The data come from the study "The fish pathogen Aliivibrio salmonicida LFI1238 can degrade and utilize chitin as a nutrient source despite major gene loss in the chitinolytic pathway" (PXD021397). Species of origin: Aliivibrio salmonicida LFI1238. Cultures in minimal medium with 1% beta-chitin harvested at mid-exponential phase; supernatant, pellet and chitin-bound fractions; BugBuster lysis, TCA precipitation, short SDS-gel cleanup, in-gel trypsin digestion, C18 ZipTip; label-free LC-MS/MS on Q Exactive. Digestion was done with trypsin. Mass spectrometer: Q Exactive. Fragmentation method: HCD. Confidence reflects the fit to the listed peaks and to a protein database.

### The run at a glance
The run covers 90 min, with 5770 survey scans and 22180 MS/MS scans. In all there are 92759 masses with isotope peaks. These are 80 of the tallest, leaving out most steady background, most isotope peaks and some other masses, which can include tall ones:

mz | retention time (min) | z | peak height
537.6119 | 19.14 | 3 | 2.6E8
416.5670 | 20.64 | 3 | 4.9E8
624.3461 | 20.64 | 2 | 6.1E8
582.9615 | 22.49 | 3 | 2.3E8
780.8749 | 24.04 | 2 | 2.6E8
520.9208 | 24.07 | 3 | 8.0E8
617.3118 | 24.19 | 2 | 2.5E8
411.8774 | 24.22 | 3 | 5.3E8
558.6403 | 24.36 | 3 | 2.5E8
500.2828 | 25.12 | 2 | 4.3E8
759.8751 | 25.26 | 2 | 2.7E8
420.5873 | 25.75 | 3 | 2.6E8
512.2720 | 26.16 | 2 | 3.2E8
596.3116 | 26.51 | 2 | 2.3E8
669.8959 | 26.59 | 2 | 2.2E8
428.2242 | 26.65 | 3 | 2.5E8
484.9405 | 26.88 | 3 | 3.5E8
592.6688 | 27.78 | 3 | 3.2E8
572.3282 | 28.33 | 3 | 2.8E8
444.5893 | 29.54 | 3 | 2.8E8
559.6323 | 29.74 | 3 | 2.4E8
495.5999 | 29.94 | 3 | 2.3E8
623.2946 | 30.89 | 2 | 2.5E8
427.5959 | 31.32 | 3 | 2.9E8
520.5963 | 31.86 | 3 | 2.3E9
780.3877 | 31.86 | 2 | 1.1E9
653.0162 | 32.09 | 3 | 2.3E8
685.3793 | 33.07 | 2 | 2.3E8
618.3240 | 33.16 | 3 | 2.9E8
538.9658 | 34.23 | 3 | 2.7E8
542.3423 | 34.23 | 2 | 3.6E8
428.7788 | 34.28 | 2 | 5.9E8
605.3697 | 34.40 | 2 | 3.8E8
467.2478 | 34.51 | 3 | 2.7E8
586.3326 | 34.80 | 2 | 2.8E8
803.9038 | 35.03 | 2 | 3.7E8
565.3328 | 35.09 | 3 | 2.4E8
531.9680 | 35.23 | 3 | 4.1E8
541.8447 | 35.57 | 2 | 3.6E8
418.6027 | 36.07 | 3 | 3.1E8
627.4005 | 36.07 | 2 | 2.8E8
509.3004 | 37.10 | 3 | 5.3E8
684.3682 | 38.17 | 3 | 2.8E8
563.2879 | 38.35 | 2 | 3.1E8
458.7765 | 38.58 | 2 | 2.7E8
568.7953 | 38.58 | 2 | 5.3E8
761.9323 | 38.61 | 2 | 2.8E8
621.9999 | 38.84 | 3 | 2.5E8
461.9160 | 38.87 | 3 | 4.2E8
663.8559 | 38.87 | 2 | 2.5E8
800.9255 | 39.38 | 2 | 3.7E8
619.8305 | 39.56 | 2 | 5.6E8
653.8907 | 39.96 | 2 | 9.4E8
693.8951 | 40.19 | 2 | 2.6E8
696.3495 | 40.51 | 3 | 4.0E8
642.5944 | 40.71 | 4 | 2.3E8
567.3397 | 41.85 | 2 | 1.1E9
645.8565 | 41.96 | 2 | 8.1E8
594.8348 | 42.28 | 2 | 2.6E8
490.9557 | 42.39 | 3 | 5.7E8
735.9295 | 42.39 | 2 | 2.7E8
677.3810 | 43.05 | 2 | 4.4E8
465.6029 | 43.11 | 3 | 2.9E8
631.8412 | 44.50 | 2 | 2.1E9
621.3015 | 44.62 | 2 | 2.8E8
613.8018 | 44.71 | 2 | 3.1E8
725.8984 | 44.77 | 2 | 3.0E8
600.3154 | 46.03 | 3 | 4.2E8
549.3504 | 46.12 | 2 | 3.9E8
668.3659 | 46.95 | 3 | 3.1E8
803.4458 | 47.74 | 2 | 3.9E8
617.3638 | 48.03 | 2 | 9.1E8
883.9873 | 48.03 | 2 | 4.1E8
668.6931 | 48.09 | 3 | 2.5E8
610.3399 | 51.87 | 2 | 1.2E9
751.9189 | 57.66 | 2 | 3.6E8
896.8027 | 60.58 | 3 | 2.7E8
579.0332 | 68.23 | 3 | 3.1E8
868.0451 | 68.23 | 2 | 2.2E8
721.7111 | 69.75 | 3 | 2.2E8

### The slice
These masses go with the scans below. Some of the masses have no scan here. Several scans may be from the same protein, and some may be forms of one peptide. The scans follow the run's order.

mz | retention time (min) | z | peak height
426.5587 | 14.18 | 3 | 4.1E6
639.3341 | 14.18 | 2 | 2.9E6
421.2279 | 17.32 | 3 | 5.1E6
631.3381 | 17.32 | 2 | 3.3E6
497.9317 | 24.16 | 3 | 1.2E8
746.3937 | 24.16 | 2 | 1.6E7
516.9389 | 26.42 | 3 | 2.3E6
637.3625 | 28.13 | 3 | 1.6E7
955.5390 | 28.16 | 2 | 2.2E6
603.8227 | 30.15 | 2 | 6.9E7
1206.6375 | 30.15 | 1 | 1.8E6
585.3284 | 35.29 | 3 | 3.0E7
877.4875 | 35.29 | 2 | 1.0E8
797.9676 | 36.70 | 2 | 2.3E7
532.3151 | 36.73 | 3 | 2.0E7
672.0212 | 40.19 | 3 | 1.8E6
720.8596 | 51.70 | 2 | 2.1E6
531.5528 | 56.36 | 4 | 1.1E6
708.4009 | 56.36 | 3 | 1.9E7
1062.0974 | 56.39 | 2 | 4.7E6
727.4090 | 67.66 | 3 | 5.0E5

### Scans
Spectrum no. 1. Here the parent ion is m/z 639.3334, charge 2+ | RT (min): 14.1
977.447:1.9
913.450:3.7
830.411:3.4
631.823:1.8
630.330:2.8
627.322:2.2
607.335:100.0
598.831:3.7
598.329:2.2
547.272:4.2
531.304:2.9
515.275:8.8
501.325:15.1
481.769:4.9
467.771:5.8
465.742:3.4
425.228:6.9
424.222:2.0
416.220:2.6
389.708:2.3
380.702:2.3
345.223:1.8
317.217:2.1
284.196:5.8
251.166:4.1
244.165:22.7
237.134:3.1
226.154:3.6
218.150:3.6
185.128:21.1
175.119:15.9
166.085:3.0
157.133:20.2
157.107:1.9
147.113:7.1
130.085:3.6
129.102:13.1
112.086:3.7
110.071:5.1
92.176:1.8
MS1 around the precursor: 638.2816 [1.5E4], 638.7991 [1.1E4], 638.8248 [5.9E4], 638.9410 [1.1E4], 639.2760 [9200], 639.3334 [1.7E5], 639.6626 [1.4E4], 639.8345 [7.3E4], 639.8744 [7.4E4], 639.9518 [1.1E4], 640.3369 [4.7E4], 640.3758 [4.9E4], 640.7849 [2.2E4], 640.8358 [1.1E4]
Fragment ions:
  175.119 y1 +R
  501.325 y4 +GLR
  424.222 y8 2+
  547.272 y10 2+ +VM(ox)
  185.128 b2 +AI
  284.196 b3 +V
  157.107 y1-H2O
  830.411 y8-NH3
  977.447 y9-NH3
  515.275 y10-CH4SO 2+
  157.133 a2
  607.335 p-CH4SO 2+
  630.330 p-H2O 2+
  112.086 imm. R-NH3
Interpretation: AIVM(ox)GSSDGLRR
Conf.: 90%
Next best: none found
Source protein: ATP synthase subunit beta (atpD, B6EHG4)

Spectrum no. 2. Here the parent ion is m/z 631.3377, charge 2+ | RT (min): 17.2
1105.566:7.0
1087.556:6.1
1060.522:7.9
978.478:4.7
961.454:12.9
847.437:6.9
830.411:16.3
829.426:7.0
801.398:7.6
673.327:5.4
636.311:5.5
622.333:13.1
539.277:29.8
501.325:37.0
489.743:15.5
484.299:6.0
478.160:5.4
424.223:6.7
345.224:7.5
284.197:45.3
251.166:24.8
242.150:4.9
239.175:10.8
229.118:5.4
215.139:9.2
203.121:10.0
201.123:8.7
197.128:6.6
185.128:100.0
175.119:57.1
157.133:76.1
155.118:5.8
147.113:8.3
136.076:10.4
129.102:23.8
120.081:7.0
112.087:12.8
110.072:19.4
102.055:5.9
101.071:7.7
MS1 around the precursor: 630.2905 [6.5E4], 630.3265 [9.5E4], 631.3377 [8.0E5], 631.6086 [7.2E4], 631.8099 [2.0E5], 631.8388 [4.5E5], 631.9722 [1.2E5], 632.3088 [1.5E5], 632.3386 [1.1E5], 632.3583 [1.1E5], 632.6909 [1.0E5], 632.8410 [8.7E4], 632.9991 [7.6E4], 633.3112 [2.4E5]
Against scan 1, this peptide measures about 15.99 Da lighter. Recurring here: that scan's b2, b3, y1, y4 and y8 2+. Shifted by that mass, divided by the ion's charge: scan 1's y10 2+ to 539.277.
Fragment ions:
  175.119 y1 +R
  501.325 y4 +GLR
  847.437 y8
  424.223 y8 2+
  978.478 y9 +M
  489.743 y9 2+
  539.277 y10 2+ +V
  185.128 b2 +AI
  284.197 b3 +V
  1087.556 b11
  484.299 y4-NH3
  829.426 y8-H2O
  830.411 y8-NH3
  961.454 y9-NH3
  1060.522 y10-NH3
  157.133 a2
  622.333 p-H2O 2+
  112.087 imm. R-NH3
Interpretation: AIVMGSSDGLRR
Conf.: 90%
Next best: none found
Source protein: ATP synthase subunit beta (atpD, B6EHG4)

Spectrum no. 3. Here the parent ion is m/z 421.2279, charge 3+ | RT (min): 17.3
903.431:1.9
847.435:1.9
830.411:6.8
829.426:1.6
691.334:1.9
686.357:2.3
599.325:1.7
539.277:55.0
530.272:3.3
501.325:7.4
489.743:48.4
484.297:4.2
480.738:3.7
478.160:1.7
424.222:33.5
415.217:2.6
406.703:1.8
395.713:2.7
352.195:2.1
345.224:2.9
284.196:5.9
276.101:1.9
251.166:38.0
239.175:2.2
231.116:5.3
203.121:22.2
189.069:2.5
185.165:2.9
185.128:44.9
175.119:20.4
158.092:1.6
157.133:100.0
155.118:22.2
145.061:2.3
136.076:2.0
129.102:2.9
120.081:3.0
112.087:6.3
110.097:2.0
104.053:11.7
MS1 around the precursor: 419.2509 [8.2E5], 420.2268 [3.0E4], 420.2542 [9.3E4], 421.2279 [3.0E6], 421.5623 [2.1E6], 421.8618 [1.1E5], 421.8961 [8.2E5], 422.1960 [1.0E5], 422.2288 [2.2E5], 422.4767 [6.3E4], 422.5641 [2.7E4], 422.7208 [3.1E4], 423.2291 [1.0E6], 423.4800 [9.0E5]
The same neutral mass as scan 2, in a different charge state and at about the same time. The peaks in common include scan 2's b2, b3, y1, y4, y8, y8 2+, y9 2+ and y10 2+.
Fragment ions:
  175.119 y1 +R
  501.325 y4 +GLR
  251.166 y4 2+
  352.195 y6 2+ +SD
  395.713 y7 2+ +S
  847.435 y8 +G
  424.222 y8 2+
  489.743 y9 2+ +M
  539.277 y10 2+ +V
  185.128 b2 +AI
  284.196 b3 +V
  158.092 y1-NH3
  484.297 y4-NH3
  599.325 y5-NH3
  686.357 y6-NH3
  829.426 y8-H2O
  830.411 y8-NH3
  480.738 y9-H2O 2+
  530.272 y10-H2O 2+
  157.133 a2
  145.061 internal GS
  189.069 internal MG
  203.121 internal VM-CO
  231.116 internal VM
  276.101 internal MGS
  104.053 imm. M
  112.087 imm. R-NH3
Interpretation: AIVMGSSDGLRR
Conf.: 99%
Next best: none found
Source protein: ATP synthase subunit beta (atpD, B6EHG4)

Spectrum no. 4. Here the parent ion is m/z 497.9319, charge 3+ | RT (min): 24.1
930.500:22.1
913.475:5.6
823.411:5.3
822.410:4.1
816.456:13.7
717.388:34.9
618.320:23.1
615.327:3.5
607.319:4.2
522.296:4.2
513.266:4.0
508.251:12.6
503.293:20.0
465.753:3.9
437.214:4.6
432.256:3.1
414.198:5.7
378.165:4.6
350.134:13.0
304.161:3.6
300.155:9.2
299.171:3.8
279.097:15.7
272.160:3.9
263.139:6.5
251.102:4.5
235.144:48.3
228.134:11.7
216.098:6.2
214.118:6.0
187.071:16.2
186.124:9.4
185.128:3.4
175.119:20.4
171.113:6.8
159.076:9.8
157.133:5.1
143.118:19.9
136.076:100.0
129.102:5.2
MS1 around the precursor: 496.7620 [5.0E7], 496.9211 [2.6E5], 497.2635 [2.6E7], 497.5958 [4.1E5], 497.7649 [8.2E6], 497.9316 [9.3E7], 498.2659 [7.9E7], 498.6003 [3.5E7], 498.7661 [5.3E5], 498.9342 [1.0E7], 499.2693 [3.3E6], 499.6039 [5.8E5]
Fragment ions:
  175.119 y1 +R
  304.161 y2 +E
  432.256 y3 +K
  503.293 y4 +A
  618.320 y5 +D
  717.388 y6 +V
  816.456 y7 +V
  930.500 y8 +N
  465.753 y8 2+
  522.296 y9 2+ +L
  615.327 y11 2+ +DA
  263.139 b2 +VY
  378.165 b3 +D
  913.475 y8-NH3
  235.144 a2
  157.133 internal AL-CO
  159.076 internal DA-CO
  185.128 internal AL
  186.124 internal NV-CO
  187.071 internal DA
  214.118 internal NV
  228.134 internal LN
  251.102 internal YD-CO
  279.097 internal YD
  299.171 internal ALN
  300.155 internal DAL
  350.134 internal YDA
  414.198 internal DALN
  136.076 imm. Y
Interpretation: VYDALNVVDAKER
Conf.: 99%
Next best: none found
Source protein: ATP synthase subunit beta (atpD, B6EHG4)

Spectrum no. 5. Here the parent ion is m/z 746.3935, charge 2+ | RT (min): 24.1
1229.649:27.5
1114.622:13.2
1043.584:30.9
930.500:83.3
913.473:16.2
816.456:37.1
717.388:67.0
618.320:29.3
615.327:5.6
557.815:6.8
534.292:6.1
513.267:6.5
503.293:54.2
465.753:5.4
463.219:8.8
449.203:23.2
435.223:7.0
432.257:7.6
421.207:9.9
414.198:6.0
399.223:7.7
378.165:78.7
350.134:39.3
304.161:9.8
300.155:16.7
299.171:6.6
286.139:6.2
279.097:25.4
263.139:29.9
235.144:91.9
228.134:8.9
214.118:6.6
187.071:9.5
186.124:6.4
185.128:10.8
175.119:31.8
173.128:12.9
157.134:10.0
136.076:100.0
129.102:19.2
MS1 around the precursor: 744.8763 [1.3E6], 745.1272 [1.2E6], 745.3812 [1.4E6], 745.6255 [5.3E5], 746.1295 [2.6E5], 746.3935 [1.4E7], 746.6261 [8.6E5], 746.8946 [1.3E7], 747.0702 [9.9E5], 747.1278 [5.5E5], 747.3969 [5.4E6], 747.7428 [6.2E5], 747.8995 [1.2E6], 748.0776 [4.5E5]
Same neutral mass as scan 4, in a different charge state and at about the same time. The peaks in common include scan 4's y3, y4, y5, y6, y7, y8, y8 2+ and y11 2+.
Fragment ions:
  175.119 y1 +R
  304.161 y2 +E
  432.257 y3 +K
  503.293 y4 +A
  618.320 y5 +D
  717.388 y6 +V
  816.456 y7 +V
  930.500 y8 +N
  465.753 y8 2+
  1043.584 y9 +L
  1114.622 y10 +A
  557.815 y10 2+
  1229.649 y11 +D
  615.327 y11 2+
  263.139 b2 +VY
  378.165 b3 +D
  449.203 b4 +A
  913.473 y8-NH3
  235.144 a2
  421.207 a4
  157.134 internal AL-CO
  185.128 internal AL
  186.124 internal NV-CO
  187.071 internal DA
  214.118 internal NV
  228.134 internal LN
  279.097 internal YD
  286.139 internal VDA
  299.171 internal ALN
  300.155 internal DAL
  350.134 internal YDA
  414.198 internal DALN
  463.219 internal YDAL
  136.076 imm. Y
Interpretation: VYDALNVVDAKER
Conf.: 99%
Next best: none found
Source protein: ATP synthase subunit beta (atpD, B6EHG4)

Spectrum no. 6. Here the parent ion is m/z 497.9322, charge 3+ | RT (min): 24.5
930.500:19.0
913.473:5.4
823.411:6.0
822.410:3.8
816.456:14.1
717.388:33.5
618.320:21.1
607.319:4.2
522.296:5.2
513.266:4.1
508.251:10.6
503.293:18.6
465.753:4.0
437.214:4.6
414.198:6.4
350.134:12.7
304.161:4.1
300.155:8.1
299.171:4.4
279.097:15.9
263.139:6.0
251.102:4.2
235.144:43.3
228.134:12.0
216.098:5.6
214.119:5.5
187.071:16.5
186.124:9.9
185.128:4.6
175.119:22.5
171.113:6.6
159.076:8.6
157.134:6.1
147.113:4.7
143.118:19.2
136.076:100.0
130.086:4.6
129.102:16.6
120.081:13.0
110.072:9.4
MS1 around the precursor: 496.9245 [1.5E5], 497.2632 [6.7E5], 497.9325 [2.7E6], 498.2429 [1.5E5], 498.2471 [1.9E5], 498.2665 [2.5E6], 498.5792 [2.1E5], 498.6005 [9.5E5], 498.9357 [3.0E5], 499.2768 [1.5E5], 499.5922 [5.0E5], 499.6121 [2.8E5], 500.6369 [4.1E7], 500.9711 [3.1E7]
Same precursor as scan 4 and at about the same time. The peaks in common include scan 4's y2, y4, y5, y6, y7, y8, y8 2+ and y9 2+.
Fragment ions:
  175.119 y1 +R
  304.161 y2 +E
  503.293 y4 +AK
  618.320 y5 +D
  717.388 y6 +V
  816.456 y7 +V
  930.500 y8 +N
  465.753 y8 2+
  522.296 y9 2+ +L
  263.139 b2 +VY
  913.473 y8-NH3
  235.144 a2
  157.134 internal AL-CO
  159.076 internal DA-CO
  185.128 internal AL
  186.124 internal NV-CO
  187.071 internal DA
  214.119 internal NV
  228.134 internal LN
  251.102 internal YD-CO
  279.097 internal YD
  299.171 internal ALN
  300.155 internal DAL
  350.134 internal YDA
  414.198 internal DALN
  136.076 imm. Y
Interpretation: VYDALNVVDAKER
Conf.: 99%
Next best: none found
Source protein: ATP synthase subunit beta (atpD, B6EHG4)

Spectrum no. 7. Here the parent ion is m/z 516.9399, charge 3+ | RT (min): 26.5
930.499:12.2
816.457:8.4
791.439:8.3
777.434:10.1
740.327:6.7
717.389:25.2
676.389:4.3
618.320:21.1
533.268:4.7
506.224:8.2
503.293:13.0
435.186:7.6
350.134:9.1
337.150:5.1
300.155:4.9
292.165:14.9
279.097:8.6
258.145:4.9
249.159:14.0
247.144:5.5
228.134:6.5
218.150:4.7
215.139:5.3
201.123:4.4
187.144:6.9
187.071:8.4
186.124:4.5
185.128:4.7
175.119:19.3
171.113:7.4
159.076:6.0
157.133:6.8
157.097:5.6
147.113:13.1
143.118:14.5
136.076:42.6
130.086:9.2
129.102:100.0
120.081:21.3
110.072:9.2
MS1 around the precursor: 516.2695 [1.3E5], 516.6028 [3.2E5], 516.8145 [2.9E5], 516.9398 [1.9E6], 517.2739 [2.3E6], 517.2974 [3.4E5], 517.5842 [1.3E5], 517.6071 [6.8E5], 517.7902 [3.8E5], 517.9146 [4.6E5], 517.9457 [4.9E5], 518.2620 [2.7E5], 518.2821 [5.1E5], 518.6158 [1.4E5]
Compared with scan 6, this peptide measures about 57.02 Da heavier. The peaks in common include that scan's y1, y4, y5, y6, y7 and y8.
Fragment ions:
  175.119 y1 +R
  503.293 y4 +AKE
  618.320 y5 +D
  717.389 y6 +V
  816.457 y7 +V
  930.499 y8 +N
  157.097 b1 +(cam)-V
  435.186 b3 +YD
  506.224 b4 +A
  129.102 a1
  292.165 a2
  157.133 internal AL-CO
  159.076 internal DA-CO
  185.128 internal AL
  187.071 internal DA
  228.134 internal LN
  258.145 internal KE
  279.097 internal YD
  300.155 internal DAL
  350.134 internal YDA
  136.076 imm. Y
Interpretation: (cam)-VYDALNVVDAKER
Conf.: 90%
Next best: none found
Source protein: ATP synthase subunit beta (atpD, B6EHG4)

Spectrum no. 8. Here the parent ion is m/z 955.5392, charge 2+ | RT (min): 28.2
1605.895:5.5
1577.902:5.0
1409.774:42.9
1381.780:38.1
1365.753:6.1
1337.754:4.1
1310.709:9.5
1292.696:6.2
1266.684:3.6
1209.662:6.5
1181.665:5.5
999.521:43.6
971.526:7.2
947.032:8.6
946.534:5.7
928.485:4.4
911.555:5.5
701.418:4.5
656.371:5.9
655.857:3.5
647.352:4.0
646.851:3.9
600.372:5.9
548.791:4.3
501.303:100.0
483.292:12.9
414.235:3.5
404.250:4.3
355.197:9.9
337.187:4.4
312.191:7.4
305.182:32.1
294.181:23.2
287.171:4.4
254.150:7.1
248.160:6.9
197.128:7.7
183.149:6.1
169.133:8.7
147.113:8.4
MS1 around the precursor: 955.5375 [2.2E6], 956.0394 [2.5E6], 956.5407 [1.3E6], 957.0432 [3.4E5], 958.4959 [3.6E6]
Fragment ions:
  147.113 y1 +K
  248.160 y2 +T
  305.182 y3 +G
  404.250 y4 +V
  501.303 y5 +P
  600.372 y6 +V
  701.418 y7 +T
  911.555 y9 +PI
  656.371 b6
  928.485 b9 +NTG
  999.521 b10 +A
  548.791 b11 2+ +P
  1209.662 b12 +I
  1310.709 b13 +T
  655.857 b13 2+
  1409.774 b14 +V
  1605.895 b16 +PV
  287.171 y3-H2O
  483.292 y5-H2O
  1292.696 b13-H2O
  646.851 b13-H2O 2+
  971.526 a10
  1181.665 a12
  1381.780 a14
  1577.902 a16
  946.534 p-H2O 2+
  947.032 p-NH3 2+
  169.133 internal VP-CO
  197.128 internal VP
  254.150 internal PVG
  294.181 internal PIT-H2O
  312.191 internal PIT
  355.197 internal PVGT
  647.352 b13-H2O 2+ isotope
Interpretation: RGLTVENTGAPITVPVGTK
Conf.: 99%
Next best: none found
Source protein: ATP synthase subunit beta (atpD, B6EHG4)

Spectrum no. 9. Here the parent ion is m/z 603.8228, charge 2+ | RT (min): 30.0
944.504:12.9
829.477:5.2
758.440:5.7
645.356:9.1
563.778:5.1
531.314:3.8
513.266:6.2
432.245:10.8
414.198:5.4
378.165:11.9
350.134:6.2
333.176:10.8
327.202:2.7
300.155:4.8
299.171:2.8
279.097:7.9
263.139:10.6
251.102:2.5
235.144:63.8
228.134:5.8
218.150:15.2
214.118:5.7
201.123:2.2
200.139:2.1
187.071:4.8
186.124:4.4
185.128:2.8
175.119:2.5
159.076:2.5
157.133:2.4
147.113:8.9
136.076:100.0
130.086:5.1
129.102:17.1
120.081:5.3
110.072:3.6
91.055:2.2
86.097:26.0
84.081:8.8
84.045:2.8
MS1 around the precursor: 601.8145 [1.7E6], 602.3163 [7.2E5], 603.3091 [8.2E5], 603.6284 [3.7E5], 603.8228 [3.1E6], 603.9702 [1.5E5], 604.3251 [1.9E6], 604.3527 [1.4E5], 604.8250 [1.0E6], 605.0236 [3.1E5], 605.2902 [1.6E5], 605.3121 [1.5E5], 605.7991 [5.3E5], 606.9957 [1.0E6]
Compared with scan 5, this peptide measures about 285.14 Da lighter. The peaks in common include scan 5's b2 and b3. Shifted by that mass: that scan's y3 to 147.113 (y1 here), y4 to 218.150 (y2 here), y5 to 333.176 (y3 here), y6 to 432.245 (y4 here), y7 to 531.314 (y5 here).
Fragment ions:
  147.113 y1 +K
  218.150 y2 +A
  333.176 y3 +D
  432.245 y4 +V
  531.314 y5 +V
  645.356 y6 +N
  758.440 y7 +L
  829.477 y8 +A
  944.504 y9 +D
  263.139 b2 +VY
  378.165 b3 +D
  129.102 y1-H2O
  130.086 y1-NH3
  200.139 y2-H2O
  201.123 y2-NH3
  235.144 a2
  157.133 internal AL-CO
  159.076 internal DA-CO
  185.128 internal AL
  186.124 internal NV-CO
  187.071 internal DA
  214.118 internal NV
  228.134 internal LN
  251.102 internal YD-CO
  279.097 internal YD
  299.171 internal ALN
  300.155 internal DAL
  327.202 internal LNV
  350.134 internal YDA
  414.198 internal DALN
  84.081 imm. K-NH3
  86.097 imm. L/I
  136.076 imm. Y
Interpretation: VYDALNVVDAK
Conf.: 99%
Next best: none found
Source protein: ATP synthase subunit beta (atpD, B6EHG4)

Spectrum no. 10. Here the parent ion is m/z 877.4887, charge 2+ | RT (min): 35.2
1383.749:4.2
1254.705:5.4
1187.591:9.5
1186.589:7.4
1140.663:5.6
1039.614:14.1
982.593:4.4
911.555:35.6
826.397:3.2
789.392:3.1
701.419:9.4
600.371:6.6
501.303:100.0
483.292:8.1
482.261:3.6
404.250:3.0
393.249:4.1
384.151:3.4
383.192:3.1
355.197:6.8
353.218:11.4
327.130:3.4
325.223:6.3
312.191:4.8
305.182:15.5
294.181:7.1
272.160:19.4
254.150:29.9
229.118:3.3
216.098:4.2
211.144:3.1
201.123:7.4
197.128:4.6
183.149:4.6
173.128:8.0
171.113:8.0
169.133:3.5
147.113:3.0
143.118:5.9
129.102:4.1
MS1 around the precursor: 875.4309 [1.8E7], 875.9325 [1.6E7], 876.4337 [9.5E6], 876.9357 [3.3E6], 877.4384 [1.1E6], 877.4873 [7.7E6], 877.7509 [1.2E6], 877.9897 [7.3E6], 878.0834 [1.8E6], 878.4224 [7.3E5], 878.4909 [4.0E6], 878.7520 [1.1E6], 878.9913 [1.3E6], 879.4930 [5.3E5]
Relative to scan 8, the neutral mass is about 156.10 Da lighter. Shared peaks include that scan's y1, y3, y4, y5, y6, y7 and y9.
Fragment ions:
  147.113 y1 +K
  305.182 y3 +GT
  404.250 y4 +V
  501.303 y5 +P
  600.371 y6 +V
  701.419 y7 +T
  911.555 y9 +PI
  982.593 y10 +A
  1039.614 y11 +G
  1140.663 y12 +T
  1254.705 y13 +N
  1383.749 y14 +E
  171.113 b2 +GL
  272.160 b3 +T
  129.102 y1-H2O
  483.292 y5-H2O
  254.150 b3-H2O
  353.218 b4-H2O
  482.261 b5-H2O
  826.397 b9-NH3
  143.118 a2
  169.133 internal VP-CO
  173.128 internal TV-CO
  183.149 internal PI-CO
  197.128 internal VP
  201.123 internal TV
  211.144 internal PI
  216.098 internal NT
  229.118 internal VE
  294.181 internal PIT-H2O
  312.191 internal PIT
  355.197 internal PVGT
Interpretation: GLTVENTGAPITVPVGTK
Conf.: 99%
Next best: none found
Source protein: ATP synthase subunit beta (atpD, B6EHG4)

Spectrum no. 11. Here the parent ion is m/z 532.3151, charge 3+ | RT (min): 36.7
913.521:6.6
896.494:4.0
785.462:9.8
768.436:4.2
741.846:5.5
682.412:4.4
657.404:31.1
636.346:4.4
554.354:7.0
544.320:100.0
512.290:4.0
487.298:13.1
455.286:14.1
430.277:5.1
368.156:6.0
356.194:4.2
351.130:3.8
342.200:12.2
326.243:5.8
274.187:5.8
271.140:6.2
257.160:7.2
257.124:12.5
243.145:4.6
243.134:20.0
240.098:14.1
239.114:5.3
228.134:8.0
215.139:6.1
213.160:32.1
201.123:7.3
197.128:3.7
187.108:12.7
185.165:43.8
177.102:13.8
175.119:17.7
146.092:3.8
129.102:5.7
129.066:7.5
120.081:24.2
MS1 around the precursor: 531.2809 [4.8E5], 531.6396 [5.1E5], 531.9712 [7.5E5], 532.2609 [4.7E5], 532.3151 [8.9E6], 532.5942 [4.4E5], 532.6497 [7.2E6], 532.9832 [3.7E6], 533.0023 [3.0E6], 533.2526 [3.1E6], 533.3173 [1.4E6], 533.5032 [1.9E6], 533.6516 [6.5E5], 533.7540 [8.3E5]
Fragment ions:
  175.119 y1 +R
  274.187 y2 +V
  430.277 y4 +GV
  487.298 y5 +G
  544.320 y6 +G
  657.404 y7 +I
  785.462 y8 +Q
  913.521 y9 +Q
  213.160 b2 +LV
  326.243 b3 +L
  455.286 b4 +E
  554.354 b5 +V
  682.412 b6 +Q
  257.160 y2-NH3
  768.436 y8-NH3
  896.494 y9-NH3
  185.165 a2
  215.139 internal LE-CO
  228.134 internal VQ
  243.134 internal LE
  257.124 internal QQ
  271.140 internal GGGV
  342.200 internal VLE
  356.194 internal VQQ
Interpretation: LVLEVQQQIGGGVVR
Conf.: 99%
Next best: none found
Source protein: ATP synthase subunit beta (atpD, B6EHG4)

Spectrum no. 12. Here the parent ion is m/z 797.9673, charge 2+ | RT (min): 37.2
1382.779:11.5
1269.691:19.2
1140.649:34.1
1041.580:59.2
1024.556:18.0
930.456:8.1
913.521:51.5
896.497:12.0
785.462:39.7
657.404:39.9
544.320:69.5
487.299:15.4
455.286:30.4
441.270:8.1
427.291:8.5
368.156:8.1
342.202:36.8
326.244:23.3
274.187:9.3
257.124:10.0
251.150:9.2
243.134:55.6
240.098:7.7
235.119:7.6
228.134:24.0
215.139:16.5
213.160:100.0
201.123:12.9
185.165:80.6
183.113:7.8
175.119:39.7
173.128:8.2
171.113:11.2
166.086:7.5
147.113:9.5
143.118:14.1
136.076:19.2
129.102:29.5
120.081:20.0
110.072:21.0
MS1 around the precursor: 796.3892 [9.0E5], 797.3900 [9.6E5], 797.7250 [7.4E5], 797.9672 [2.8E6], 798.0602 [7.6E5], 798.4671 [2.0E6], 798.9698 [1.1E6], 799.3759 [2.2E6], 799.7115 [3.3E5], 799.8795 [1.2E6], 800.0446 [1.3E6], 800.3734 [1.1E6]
The same neutral mass as scan 11, in a different charge state. Shared peaks include scan 11's b4, y1, y2, y5, y6, y7, y8 and y9.
Fragment ions:
  175.119 y1 +R
  274.187 y2 +V
  487.299 y5 +GGV
  544.320 y6 +G
  657.404 y7 +I
  785.462 y8 +Q
  913.521 y9 +Q
  1041.580 y10 +Q
  1140.649 y11 +V
  1269.691 y12 +E
  1382.779 y13 +L
  213.160 b2 +LV
  326.244 b3 +L
  455.286 b4 +E
  896.497 y9-NH3
  1024.556 y10-NH3
  185.165 a2
  427.291 a4
  143.118 internal IG-CO
  171.113 internal IG
  215.139 internal LE-CO
  228.134 internal VQ
  243.134 internal LE
  257.124 internal QQ
  342.202 internal VLE
  441.270 internal VLEV
Interpretation: LVLEVQQQIGGGVVR
Conf.: 99%
Next best: none found
Source protein: ATP synthase subunit beta (atpD, B6EHG4)

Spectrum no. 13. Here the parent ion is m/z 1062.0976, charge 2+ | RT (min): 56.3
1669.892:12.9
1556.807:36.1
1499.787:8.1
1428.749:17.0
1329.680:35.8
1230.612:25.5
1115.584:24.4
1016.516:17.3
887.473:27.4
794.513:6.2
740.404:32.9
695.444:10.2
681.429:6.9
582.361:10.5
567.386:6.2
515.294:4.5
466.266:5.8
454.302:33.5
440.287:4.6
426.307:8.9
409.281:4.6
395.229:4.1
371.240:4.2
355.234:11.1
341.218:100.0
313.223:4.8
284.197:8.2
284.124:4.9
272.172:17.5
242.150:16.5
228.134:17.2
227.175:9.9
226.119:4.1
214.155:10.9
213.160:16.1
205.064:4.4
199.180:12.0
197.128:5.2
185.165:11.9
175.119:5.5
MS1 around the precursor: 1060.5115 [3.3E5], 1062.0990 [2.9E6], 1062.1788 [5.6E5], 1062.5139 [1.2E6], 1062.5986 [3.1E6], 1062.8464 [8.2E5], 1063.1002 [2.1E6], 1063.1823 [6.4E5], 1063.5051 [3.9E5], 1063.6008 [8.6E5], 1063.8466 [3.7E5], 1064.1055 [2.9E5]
Fragment ions:
  175.119 y1 +R
  272.172 y2 +P
  371.240 y3 +V
  515.294 y5 +GS
  740.404 y7 +PQ
  887.473 y8 +F
  1016.516 y9 +E
  1115.584 y10 +V
  1230.612 y11 +D
  1329.680 y12 +V
  1428.749 y13 +V
  1499.787 y14 +A
  1556.807 y15 +G
  1669.892 y16 +I
  213.160 b2 +IV
  341.218 b3 +Q
  454.302 b4 +I
  567.386 b5 +I
  695.444 b7 +GA
  794.513 b8 +V
  185.165 a2
  313.223 a3
  426.307 a4
  197.128 internal VP
  199.180 internal II-CO
  214.155 internal QI-CO
  226.119 internal PQ
  227.175 internal II
  228.134 internal VQ
  242.150 internal QI
  284.197 internal IIG
  355.234 internal QII
Interpretation: IVQIIGAVVDVEFPQGSVPR
Conf.: 99%
Next best: none found
Source protein: ATP synthase subunit beta (atpD, B6EHG4)

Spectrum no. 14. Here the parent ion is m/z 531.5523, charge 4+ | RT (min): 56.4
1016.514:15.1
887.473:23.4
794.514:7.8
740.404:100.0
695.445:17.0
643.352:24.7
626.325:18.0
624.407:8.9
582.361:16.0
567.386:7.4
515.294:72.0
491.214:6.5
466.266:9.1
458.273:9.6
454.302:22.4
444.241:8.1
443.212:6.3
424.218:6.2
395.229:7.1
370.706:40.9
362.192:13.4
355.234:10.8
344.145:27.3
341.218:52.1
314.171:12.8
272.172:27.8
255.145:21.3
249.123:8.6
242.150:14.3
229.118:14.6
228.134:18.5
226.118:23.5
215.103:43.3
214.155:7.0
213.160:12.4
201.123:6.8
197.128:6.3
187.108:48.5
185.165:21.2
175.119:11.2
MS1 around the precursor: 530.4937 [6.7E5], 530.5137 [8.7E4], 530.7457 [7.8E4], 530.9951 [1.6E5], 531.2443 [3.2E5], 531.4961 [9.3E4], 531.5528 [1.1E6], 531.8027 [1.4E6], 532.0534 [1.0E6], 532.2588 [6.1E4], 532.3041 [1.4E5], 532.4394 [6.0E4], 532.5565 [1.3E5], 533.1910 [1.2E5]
The same neutral mass as scan 13, in a different charge state and at about the same time. The peaks in common include that scan's b7, b8, y1, y2, y5, y7, y8 and y9.
Fragment ions:
  175.119 y1 +R
  272.172 y2 +P
  458.273 y4 +SV
  515.294 y5 +G
  643.352 y6 +Q
  740.404 y7 +P
  370.706 y7 2+
  887.473 y8 +F
  444.241 y8 2+
  1016.514 y9 +E
  213.160 b2 +IV
  341.218 b3 +Q
  454.302 b4 +I
  567.386 b5 +I
  624.407 b6 +G
  695.445 b7 +A
  794.514 b8 +V
  255.145 y2-NH3
  626.325 y6-NH3
  362.192 y7-NH3 2+
  185.165 a2
  187.108 internal SV
  197.128 internal VP
  201.123 internal VE-CO
  214.155 internal QI-CO
  215.103 internal VD
  226.118 internal PQ
  228.134 internal VQ
  229.118 internal VE
  242.150 internal QI
  314.171 internal VVD
  344.145 internal DVE
  355.234 internal QII
  443.212 internal VDVE
  491.214 internal DVEF
Interpretation: IVQIIGAVVDVEFPQGSVPR
Conf.: 99%
Next best: none found
Source protein: ATP synthase subunit beta (atpD, B6EHG4)

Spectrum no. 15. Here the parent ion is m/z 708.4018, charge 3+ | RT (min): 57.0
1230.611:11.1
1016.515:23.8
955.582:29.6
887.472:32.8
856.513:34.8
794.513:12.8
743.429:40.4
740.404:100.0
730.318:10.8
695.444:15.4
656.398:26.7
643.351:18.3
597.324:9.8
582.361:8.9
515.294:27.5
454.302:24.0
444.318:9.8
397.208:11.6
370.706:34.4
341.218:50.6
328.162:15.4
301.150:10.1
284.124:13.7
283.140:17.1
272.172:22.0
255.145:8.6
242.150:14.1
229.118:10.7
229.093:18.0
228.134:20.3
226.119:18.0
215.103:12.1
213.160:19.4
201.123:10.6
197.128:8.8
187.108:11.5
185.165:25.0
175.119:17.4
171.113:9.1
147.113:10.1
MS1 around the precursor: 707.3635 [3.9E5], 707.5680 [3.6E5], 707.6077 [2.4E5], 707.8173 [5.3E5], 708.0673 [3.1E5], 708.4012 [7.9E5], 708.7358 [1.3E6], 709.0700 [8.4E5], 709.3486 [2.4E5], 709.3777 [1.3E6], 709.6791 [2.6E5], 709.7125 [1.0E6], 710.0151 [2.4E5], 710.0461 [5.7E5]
Same neutral mass as scan 13, at another charge. Shared peaks include that scan's b8, y1, y2, y5, y7, y8, y9 and y11.
Fragment ions:
  175.119 y1 +R
  272.172 y2 +P
  515.294 y5 +GSV
  643.351 y6 +Q
  740.404 y7 +P
  370.706 y7 2+
  887.472 y8 +F
  1016.515 y9 +E
  1230.611 y11 +DV
  213.160 b2 +IV
  341.218 b3 +Q
  454.302 b4 +I
  695.444 b7 +IGA
  794.513 b8 +V
  255.145 y2-NH3
  185.165 a2
  171.113 internal IG
  187.108 internal SV
  197.128 internal VP
  201.123 internal VE-CO
  215.103 internal VD
  226.119 internal PQ
  228.134 internal VQ
  229.118 internal VE
  242.150 internal QI
  283.140 internal PQG
Interpretation: IVQIIGAVVDVEFPQGSVPR
Conf.: 99%
Next best: none found
Source protein: ATP synthase subunit beta (atpD, B6EHG4)

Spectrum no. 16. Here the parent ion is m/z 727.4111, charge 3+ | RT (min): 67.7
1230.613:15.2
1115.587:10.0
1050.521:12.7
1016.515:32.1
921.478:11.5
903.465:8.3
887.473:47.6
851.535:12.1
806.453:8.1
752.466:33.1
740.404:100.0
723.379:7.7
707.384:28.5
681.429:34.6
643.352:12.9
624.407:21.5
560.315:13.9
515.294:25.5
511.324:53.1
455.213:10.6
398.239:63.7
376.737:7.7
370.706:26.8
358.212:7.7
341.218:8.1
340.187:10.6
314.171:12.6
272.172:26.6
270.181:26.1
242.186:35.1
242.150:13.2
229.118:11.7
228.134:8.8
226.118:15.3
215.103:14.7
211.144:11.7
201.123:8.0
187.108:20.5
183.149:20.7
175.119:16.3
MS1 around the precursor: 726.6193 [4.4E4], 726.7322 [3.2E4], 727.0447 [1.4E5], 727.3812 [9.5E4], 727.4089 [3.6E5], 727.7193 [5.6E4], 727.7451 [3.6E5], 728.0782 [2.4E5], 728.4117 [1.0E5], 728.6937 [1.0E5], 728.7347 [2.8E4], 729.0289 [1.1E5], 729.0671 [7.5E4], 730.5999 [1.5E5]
Against scan 15, the neutral mass is about 57.03 Da heavier. The peaks in common include that scan's y2, y5, y6, y7, y7 2+, y8, y9 and y11. Moved by the same mass: that scan's b2 to 270.181, b3 to 398.239, b4 to 511.324, b7 to 752.466, b8 to 851.535.
Fragment ions:
  175.119 y1 +R
  272.172 y2 +P
  515.294 y5 +GSV
  643.352 y6 +Q
  740.404 y7 +P
  370.706 y7 2+
  887.473 y8 +F
  1016.515 y9 +E
  1115.587 y10 +V
  1230.613 y11 +D
  270.181 b2 +(cam)-IV
  398.239 b3 +Q
  511.324 b4 +I
  624.407 b5 +I
  681.429 b6 +G
  752.466 b7 +A
  851.535 b8 +V
  723.379 y7-NH3
  242.186 a2
  187.108 internal SV
  201.123 internal VE-CO
  215.103 internal VD
  226.118 internal PQ
  228.134 internal VQ
  229.118 internal VE
  242.150 internal QI
  314.171 internal VVD
  341.218 internal VQI
Interpretation: (cam)-IVQIIGAVVDVEFPQGSVPR
Conf.: 75%
Next best: none found
Source protein: ATP synthase subunit beta (atpD, B6EHG4), if the peptide is right

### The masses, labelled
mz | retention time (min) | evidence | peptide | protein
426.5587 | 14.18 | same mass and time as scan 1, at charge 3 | AIVM(ox)GSSDGLRR | atpD
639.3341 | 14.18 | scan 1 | AIVM(ox)GSSDGLRR | atpD
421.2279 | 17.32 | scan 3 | AIVMGSSDGLRR | atpD
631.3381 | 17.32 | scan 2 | AIVMGSSDGLRR | atpD
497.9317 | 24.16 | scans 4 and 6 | VYDALNVVDAKER | atpD
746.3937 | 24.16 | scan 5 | VYDALNVVDAKER | atpD
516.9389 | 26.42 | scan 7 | (cam)-VYDALNVVDAKER | atpD
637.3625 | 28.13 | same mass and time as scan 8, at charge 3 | RGLTVENTGAPITVPVGTK | atpD
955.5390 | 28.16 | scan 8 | RGLTVENTGAPITVPVGTK | atpD
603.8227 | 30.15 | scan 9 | VYDALNVVDAK | atpD
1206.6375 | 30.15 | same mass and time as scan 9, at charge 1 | VYDALNVVDAK | atpD
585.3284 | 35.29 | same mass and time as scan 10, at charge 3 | GLTVENTGAPITVPVGTK | atpD
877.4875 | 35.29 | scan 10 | GLTVENTGAPITVPVGTK | atpD
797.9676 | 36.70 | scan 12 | LVLEVQQQIGGGVVR | atpD
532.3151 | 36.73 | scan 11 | LVLEVQQQIGGGVVR | atpD
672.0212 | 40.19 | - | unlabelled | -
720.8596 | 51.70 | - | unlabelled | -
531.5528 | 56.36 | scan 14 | IVQIIGAVVDVEFPQGSVPR | atpD
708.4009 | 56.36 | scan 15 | IVQIIGAVVDVEFPQGSVPR | atpD
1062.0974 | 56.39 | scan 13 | IVQIIGAVVDVEFPQGSVPR | atpD
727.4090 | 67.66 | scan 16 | (cam)-IVQIIGAVVDVEFPQGSVPR (uncertain) | atpD, if the peptide is right

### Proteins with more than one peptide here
- Scans 1, 2, 3, 4, 5, 6, 7, 8, 9, 10, 11, 12, 13, 14 and 15: 7 peptides of ATP synthase subunit beta (atpD, B6EHG4). These scans cover residues 6-83 of its 467 residues. Scan 16 may belong here too.